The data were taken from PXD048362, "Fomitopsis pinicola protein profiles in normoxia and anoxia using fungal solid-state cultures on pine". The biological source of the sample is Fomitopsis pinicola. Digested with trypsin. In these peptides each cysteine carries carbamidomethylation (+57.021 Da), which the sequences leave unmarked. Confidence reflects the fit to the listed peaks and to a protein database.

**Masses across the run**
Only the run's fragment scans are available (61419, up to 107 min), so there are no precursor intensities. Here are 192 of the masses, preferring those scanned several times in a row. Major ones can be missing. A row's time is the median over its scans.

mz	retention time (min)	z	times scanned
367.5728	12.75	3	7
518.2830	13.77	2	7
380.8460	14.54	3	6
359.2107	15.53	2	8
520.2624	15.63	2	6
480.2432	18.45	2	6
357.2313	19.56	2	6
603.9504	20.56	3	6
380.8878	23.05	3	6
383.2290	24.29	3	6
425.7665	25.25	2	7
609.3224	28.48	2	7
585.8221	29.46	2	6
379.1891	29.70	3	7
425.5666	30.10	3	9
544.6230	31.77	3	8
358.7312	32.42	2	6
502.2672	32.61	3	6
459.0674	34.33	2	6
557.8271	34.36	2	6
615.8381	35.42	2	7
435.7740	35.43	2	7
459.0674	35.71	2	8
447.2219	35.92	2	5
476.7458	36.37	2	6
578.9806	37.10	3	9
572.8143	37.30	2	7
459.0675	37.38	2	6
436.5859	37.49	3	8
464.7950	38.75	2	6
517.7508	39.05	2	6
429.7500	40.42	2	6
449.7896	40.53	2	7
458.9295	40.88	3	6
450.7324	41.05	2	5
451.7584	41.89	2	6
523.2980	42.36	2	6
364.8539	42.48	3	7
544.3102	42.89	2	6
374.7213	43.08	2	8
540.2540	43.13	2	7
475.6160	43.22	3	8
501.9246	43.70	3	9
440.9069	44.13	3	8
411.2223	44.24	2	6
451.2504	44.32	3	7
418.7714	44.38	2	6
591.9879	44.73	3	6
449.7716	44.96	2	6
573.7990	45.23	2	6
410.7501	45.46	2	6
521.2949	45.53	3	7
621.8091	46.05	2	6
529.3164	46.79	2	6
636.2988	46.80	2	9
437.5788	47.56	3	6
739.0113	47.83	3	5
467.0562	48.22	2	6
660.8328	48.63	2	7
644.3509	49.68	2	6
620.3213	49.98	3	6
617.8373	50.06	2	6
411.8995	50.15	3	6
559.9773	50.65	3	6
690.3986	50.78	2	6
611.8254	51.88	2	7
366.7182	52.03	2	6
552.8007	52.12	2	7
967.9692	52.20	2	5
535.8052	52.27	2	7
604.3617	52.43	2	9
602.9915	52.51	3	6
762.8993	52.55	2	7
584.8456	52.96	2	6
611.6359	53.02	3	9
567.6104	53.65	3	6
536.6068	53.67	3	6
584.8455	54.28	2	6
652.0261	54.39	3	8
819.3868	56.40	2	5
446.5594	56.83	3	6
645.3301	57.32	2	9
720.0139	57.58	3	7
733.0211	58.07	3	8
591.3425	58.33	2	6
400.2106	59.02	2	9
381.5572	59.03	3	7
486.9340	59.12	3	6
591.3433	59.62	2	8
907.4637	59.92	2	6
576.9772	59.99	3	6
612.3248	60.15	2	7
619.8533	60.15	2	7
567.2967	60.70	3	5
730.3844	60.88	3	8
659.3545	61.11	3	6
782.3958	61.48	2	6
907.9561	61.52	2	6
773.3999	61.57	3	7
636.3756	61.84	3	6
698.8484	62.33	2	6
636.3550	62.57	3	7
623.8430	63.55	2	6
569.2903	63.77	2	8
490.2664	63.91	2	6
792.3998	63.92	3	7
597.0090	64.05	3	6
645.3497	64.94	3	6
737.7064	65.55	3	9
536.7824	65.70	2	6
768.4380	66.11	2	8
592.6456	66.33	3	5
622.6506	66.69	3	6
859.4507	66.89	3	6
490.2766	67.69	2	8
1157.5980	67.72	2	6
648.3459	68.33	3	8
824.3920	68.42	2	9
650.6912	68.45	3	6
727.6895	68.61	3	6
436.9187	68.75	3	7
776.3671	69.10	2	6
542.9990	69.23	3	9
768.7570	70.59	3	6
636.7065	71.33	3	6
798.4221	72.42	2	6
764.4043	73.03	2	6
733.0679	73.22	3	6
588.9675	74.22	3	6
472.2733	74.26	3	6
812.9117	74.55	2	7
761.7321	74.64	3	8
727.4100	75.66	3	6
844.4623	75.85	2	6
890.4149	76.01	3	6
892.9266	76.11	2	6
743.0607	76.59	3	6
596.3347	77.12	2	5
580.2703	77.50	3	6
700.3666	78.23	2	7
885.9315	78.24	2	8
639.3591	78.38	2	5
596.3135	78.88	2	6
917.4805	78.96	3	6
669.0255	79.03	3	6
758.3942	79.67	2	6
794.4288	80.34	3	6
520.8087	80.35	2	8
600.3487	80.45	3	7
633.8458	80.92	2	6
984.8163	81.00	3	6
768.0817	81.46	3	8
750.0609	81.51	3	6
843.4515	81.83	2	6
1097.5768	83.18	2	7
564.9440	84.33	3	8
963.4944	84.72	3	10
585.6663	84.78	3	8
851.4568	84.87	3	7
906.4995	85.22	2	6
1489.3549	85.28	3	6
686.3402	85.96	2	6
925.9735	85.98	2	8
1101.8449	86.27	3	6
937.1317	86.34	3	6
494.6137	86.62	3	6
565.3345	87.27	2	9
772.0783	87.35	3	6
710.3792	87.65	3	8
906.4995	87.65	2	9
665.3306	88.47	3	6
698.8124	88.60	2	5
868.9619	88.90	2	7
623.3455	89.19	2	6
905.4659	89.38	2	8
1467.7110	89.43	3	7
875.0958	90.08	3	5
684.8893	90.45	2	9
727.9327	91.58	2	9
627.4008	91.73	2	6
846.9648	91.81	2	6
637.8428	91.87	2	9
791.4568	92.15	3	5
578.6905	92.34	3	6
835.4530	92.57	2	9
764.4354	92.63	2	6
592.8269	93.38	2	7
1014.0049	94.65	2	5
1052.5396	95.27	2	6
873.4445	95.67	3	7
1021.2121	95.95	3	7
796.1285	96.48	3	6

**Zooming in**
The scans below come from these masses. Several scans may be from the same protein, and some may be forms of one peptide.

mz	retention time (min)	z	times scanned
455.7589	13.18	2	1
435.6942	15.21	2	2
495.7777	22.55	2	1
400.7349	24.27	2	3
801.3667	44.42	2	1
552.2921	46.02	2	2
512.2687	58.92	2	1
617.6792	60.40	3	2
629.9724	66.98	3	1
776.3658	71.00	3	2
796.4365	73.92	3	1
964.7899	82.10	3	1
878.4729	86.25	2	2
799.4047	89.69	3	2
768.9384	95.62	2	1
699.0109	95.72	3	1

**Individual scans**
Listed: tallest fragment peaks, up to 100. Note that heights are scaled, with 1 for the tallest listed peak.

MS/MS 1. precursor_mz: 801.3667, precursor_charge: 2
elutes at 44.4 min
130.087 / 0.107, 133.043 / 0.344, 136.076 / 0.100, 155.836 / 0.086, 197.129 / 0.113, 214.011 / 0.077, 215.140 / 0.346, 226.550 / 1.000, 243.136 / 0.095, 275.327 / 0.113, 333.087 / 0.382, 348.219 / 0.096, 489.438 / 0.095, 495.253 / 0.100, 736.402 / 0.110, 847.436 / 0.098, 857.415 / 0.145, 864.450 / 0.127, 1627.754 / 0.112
Peak annotations: y4 = 495.253 | y6 +QL = 736.402 | y7 +Q = 864.450 | b2 +EI = 243.136 | y1-NH3 = 130.087 | y7-NH3 = 847.436 | a2 = 215.140 | int(CGD) = 333.087 | immonium C(cam) = 133.043 | immonium Y = 136.076
Shortlist:
1) EICGDYQQLNYAK (very likely)

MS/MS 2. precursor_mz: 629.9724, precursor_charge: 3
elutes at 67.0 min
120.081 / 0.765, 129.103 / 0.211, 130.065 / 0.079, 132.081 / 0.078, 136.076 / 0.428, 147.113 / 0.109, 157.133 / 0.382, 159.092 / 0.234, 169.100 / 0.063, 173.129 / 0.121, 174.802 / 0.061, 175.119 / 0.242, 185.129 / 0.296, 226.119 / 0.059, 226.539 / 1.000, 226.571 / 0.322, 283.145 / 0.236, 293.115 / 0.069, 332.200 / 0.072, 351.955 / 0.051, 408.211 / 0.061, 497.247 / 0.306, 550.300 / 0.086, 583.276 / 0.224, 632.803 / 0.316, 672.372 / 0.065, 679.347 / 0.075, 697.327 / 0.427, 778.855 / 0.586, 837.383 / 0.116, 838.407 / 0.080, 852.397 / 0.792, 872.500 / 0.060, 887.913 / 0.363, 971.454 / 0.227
Peak annotations: y1 +R = 175.119 | y6 = 837.383 | y7 2+ +R = 497.247 | y9 2+ +GD = 583.276 | y10 2+ +V = 632.803 | y11 2+ +E = 697.327 | y12 2+ +Y = 778.855 | y13 2+ +F = 852.397 | y14 2+ +A = 887.913 | b2 +LA = 185.129 | b3 +F = 332.200 | a2 = 157.133 | int(YE) = 293.115 | immonium F = 120.081 | immonium Y = 136.076 | immonium W = 159.092
Shortlist:
1) LAFYEVGDRPYWSER (near certain)

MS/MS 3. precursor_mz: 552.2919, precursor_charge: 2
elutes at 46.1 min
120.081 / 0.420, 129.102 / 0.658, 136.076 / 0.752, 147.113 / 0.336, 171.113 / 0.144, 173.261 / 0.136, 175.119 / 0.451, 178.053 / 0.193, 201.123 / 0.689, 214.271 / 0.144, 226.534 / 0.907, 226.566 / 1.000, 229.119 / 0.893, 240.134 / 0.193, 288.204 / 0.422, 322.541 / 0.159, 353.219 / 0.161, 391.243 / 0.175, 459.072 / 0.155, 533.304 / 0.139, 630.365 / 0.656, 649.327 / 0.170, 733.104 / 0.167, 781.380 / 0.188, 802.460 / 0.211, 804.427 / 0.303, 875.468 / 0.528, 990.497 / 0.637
Peak annotations: y1 +K = 147.113 | y3 +LM = 391.243 | y5 +AA = 533.304 | y6 +P = 630.365 | y8 +SS = 804.427 | y9 +A = 875.468 | y10 +D = 990.497 | b2 +ID = 229.119 | y1-H2O = 129.102 | a2 = 201.123 | int(PAA) = 240.134 | int(PAAL) = 353.219
Shortlist:
1) IDASSPAALMK (near certain)

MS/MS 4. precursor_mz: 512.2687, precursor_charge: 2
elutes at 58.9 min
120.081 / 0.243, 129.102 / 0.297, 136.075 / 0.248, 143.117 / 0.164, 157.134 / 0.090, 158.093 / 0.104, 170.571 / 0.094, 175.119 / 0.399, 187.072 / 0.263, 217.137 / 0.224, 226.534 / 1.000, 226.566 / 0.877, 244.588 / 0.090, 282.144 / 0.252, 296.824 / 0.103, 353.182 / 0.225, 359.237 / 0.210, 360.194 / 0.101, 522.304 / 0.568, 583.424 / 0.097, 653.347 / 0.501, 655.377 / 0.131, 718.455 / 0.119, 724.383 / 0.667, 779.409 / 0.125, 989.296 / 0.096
Peak annotations: y1 +R = 175.119 | y3 +LA = 359.237 | y4 +Y = 522.304 | y5 +M = 653.347 | y6 +A = 724.383 | b2 +EG = 187.072 | y1-NH3 = 158.093 | b3-H2O = 282.144 | b4-H2O = 353.182 | immonium Y = 136.075
Shortlist:
1) EGLAMYLAR (near certain)

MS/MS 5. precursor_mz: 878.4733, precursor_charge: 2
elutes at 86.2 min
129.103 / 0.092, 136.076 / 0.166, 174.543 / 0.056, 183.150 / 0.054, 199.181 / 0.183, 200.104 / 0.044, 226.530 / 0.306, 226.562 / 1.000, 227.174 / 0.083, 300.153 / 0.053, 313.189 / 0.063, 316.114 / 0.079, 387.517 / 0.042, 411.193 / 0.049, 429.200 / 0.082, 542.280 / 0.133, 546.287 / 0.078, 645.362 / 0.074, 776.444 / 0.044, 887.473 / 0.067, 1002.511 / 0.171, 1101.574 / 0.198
Peak annotations: y6 = 546.287 | y9 +LEV = 887.473 | y10 +D = 1002.511 | y11 +V = 1101.574 | b2 +LI = 227.174 | b5 +EDA = 542.280 | y1-H2O = 129.103 | a2 = 199.181 | int(DAI) = 300.153 | int(EDA) = 316.114 | int(IEDA) = 429.200
Shortlist:
1) LIEDAIVDLEVGEAAAK (very likely)

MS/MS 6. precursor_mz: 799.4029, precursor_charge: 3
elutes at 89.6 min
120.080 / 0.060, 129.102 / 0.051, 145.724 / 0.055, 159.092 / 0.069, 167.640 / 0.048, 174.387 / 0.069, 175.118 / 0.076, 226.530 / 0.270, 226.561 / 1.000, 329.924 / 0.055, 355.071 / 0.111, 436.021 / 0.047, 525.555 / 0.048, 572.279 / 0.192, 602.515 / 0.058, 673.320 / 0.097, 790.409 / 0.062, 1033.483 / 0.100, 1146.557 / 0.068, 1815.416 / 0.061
Peak annotations: y1 +R = 175.118 | y5 = 572.279 | y6 +T = 673.320 | y9 +CSL = 1033.483 | y10 +L = 1146.557
Shortlist:
1) AVPM[Oxidation]LPPALSEQLCSLTPGQDR (toss-up)

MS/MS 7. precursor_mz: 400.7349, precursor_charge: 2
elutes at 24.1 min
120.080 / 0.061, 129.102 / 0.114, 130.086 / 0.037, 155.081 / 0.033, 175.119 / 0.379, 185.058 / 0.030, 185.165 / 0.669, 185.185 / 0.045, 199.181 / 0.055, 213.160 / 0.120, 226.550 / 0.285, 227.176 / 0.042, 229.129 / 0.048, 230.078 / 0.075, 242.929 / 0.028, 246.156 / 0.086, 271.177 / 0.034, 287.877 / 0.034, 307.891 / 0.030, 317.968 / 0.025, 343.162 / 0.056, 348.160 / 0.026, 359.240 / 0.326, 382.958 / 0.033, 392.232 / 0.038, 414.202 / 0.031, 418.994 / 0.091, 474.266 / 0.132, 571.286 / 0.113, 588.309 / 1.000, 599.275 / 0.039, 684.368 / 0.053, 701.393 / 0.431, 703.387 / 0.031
Peak annotations: y1 +R = 175.119 | y2 +A = 246.156 | y3 +L = 359.240 | y4 +D = 474.266 | y5 +N = 588.309 | y6 +L = 701.393 | b2 +VL = 213.160 | y2-NH3 = 229.129 | y5-NH3 = 571.286 | y6-NH3 = 684.368 | a2 = 185.165 | int(ND) = 230.078 | int(LND) = 343.162
Shortlist:
1) VLNDLAR (near certain)

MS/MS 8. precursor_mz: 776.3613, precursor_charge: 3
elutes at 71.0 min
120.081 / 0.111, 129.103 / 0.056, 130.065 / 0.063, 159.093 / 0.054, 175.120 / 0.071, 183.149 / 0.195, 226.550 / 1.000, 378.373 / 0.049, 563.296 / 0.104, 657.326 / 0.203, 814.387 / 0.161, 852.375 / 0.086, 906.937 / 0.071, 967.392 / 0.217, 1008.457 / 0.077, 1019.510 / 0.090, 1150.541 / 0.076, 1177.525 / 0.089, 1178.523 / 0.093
Peak annotations: y1 +R = 175.120 | y4 +PYQ = 563.296 | y6 +CE = 852.375 | y7 +D = 967.392 | y9 +PI = 1177.525 | b9 = 1019.510 | b10 +M = 1150.541 | immonium F = 120.081 | y9 isotope = 1178.523
Shortlist:
1) LTFKLDEDGMPIDCEPYQR (very likely)

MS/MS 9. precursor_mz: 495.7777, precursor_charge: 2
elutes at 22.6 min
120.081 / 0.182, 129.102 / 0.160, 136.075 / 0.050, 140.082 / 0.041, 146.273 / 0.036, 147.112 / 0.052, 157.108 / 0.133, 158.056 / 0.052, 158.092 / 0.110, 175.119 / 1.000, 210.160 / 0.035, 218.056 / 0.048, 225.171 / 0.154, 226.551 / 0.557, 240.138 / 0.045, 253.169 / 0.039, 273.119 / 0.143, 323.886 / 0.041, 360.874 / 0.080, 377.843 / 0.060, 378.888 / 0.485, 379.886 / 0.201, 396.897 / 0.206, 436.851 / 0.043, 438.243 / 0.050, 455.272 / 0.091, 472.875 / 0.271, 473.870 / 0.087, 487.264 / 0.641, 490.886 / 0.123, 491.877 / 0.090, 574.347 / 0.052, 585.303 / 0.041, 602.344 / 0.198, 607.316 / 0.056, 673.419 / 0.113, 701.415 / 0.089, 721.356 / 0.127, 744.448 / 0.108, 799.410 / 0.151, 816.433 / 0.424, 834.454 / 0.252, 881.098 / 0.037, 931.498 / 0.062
Peak annotations: y1 +R = 175.119 | y5 = 607.316 | y6 +N = 721.356 | y7 +L = 834.454 | b4 = 455.272 | b5 +F = 602.344 | b6 +V = 701.415 | b7 +D = 816.433 | y1-H2O = 157.108 | y1-NH3 = 158.092 | y2-NH3 = 273.119 | b2-NH3 = 253.169 | b4-NH3 = 438.243 | b5-NH3 = 585.303 | b7-NH3 = 799.410 | a5 = 574.347 | precursor-NH3 2+ = 487.264 | immonium F = 120.081
Shortlist:
1) RLNAFVDR (near certain)

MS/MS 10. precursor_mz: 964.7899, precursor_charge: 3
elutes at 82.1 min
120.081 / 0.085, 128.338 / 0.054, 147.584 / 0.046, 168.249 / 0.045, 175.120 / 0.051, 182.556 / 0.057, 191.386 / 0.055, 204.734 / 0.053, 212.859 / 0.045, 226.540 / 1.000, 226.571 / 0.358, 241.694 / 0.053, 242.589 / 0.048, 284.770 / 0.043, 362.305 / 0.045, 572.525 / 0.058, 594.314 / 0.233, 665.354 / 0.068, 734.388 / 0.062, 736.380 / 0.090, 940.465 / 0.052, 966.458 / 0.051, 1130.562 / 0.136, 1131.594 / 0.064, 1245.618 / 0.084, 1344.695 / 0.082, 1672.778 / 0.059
Peak annotations: y1 +R = 175.120 | y6 = 594.314 | y7 +A = 665.354 | y8 +A = 736.380 | y10 +GF = 940.465 | immonium F = 120.081
Shortlist:
1) STSPALGALGFSQSVDGFDDGFAAPGGHAR (toss-up)

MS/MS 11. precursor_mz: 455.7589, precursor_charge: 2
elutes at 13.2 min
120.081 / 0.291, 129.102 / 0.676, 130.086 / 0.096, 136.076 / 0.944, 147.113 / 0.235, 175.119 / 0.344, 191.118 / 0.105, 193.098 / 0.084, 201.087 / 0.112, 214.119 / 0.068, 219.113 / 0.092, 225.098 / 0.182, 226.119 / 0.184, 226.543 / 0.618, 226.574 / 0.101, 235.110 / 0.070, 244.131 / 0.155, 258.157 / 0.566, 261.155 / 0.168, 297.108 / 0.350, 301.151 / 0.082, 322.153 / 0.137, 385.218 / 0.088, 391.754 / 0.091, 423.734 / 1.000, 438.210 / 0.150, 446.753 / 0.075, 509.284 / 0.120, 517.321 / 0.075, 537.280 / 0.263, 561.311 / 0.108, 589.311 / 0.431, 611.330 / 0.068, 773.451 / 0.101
Peak annotations: y1 +K = 147.113 | y2 +N = 261.155 | y7 = 773.451 | b2 +HS = 225.098 | b4 +VN = 438.210 | b5 +V = 537.280 | y1-H2O = 129.102 | y1-NH3 = 130.086 | y2-NH3 = 244.131 | a5 = 509.284 | precursor-H2O 2+ = 446.753
Shortlist:
1) HSVNVLNK (near certain)

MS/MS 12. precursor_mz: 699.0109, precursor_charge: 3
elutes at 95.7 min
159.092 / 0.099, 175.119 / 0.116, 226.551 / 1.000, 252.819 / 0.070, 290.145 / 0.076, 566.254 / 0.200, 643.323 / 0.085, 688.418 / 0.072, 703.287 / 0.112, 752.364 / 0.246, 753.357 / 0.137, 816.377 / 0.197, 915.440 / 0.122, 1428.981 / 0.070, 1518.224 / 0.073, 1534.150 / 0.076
Peak annotations: y1 +R = 175.119 | y2 +D = 290.145 | y4 +FE = 566.254 | y6 +SV = 752.364 | b5 = 703.287 | b6 +L = 816.377 | b7 +V = 915.440
Shortlist:
1) LHCYELVLDSLSVFEDR (very likely)

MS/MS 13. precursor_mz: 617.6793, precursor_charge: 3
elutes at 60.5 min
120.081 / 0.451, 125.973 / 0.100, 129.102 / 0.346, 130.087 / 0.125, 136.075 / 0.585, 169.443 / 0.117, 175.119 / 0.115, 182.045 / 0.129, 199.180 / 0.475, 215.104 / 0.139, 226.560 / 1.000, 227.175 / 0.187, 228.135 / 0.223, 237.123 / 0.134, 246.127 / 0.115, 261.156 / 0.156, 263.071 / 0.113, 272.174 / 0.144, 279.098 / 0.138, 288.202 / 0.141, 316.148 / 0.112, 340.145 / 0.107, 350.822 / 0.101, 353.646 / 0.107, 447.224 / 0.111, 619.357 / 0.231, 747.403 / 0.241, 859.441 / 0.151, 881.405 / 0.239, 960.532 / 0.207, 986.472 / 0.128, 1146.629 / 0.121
Peak annotations: y1 +R = 175.119 | y2 +P = 272.174 | y5 +SFI = 619.357 | y9 = 960.532 | y11 +SV = 1146.629 | b2 +VQ = 228.135 | immonium F = 120.081
Shortlist:
1) VQIINHSVGGVQSFIPR (very likely)

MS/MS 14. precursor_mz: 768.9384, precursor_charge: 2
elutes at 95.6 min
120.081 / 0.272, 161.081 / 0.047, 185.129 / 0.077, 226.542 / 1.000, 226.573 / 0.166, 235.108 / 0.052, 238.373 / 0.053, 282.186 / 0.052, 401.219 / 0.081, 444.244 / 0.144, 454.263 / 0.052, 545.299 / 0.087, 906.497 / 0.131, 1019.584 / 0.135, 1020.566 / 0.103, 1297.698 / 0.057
Peak annotations: y4 = 444.244 | y5 +T = 545.299 | y8 +FTI = 906.497 | y9 +I = 1019.584 | b2 +LA = 185.129 | b4-H2O = 401.219 | immonium F = 120.081
Shortlist:
1) LAFSVIFTITPEAK (very likely)

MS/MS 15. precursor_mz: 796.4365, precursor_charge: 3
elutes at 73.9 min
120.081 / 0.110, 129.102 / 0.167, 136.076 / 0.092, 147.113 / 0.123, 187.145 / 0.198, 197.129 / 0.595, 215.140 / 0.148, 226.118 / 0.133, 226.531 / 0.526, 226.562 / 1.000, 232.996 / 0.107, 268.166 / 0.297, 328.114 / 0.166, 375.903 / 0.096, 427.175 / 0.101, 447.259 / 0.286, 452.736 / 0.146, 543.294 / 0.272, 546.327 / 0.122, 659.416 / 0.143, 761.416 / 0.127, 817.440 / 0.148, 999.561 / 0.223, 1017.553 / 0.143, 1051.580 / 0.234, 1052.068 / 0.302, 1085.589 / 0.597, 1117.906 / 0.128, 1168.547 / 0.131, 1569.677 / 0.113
Peak annotations: y1 +K = 147.113 | y4 +TAQ = 447.259 | y5 +V = 546.327 | y6 +L = 659.416 | y10 = 1085.589 | y10 2+ = 543.294 | y21 2+ = 1051.580 | b2 +LT = 215.140 | y1-H2O = 129.102 | b2-H2O = 197.129 | b3-H2O = 268.166 | a2 = 187.145 | int(APG) = 226.118 | int(PDD) = 328.114
Shortlist:
1) LTAPGAGGLHNLSIPDDVLVTAQK (very likely)

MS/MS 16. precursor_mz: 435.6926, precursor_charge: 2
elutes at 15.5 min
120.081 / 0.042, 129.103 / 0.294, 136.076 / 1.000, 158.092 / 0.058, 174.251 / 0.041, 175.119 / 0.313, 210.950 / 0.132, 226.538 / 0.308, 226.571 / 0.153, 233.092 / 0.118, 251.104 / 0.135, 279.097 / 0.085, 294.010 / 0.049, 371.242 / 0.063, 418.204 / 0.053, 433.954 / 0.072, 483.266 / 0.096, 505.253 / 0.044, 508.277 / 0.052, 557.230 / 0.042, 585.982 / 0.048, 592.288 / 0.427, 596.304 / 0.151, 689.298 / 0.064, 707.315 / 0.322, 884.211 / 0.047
Peak annotations: y1 +R = 175.119 | y4 +GCI = 505.253 | y5 +S = 592.288 | y6 +D = 707.315 | b2 +YD = 279.097 | y1-NH3 = 158.092 | y6-H2O = 689.298 | a2 = 251.104 | immonium Y = 136.076
Shortlist:
1) YDSGCIR (near certain)

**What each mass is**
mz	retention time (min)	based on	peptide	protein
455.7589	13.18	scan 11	HSVNVLNK	DIS3-like exonuclease 2 (S8G070)
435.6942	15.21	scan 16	YDSGCIR	DIS3-like exonuclease 2 (S8G070)
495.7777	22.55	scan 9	RLNAFVDR	DIS3-like exonuclease 2 (S8G070)
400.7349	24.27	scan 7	VLNDLAR	DIS3-like exonuclease 2 (S8G070)
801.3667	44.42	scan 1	EICGDYQQLNYAK	Nucleoporin (S8EKM3)
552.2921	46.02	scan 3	IDASSPAALMK	DIS3-like exonuclease 2 (S8G070)
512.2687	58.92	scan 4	EGLAMYLAR	Nucleoporin (S8EKM3)
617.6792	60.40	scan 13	VQIINHSVGGVQSFIPR	Nucleoporin (S8EKM3)
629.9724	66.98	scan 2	LAFYEVGDRPYWSER	Nucleoporin (S8EKM3)
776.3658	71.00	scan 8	LTFKLDEDGMPIDCEPYQR	DIS3-like exonuclease 2 (S8G070)
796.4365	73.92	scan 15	LTAPGAGGLHNLSIPDDVLVTAQK	Nucleoporin (S8EKM3)
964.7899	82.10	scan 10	STSPALGALGFSQSVDGFDDGFAAPGGHAR (uncertain)	DIS3-like exonuclease 2 (S8G070), if the peptide is right
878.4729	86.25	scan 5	LIEDAIVDLEVGEAAAK	Nucleoporin (S8EKM3)
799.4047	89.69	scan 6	AVPM[Oxidation]LPPALSEQLCSLTPGQDR (uncertain)	DIS3-like exonuclease 2 (S8G070), if the peptide is right
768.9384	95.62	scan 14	LAFSVIFTITPEAK	DIS3-like exonuclease 2 (S8G070)
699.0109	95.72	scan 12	LHCYELVLDSLSVFEDR	Nucleoporin (S8EKM3)

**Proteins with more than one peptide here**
- Scans 1, 2, 4, 5, 12, 13 and 15: 7 peptides of Nucleoporin (FOMPIDRAFT_98858, S8EKM3, Fomitopsis schrenkii). These scans cover residues 250-266, 648-662, 682-690, 700-723, 909-921, 962-978 and 1194-1210 of its 1357 residues.
- Scans 3, 7, 8, 9, 11, 14 and 16: 7 peptides of DIS3-like exonuclease 2 (FOMPIDRAFT_49092, S8G070, Fomitopsis schrenkii). These scans cover residues 134-141, 654-667, 717-723, 730-736, 742-760, 802-809 and 817-827 of its 1138 residues. Scans 6 and 10 may belong here too.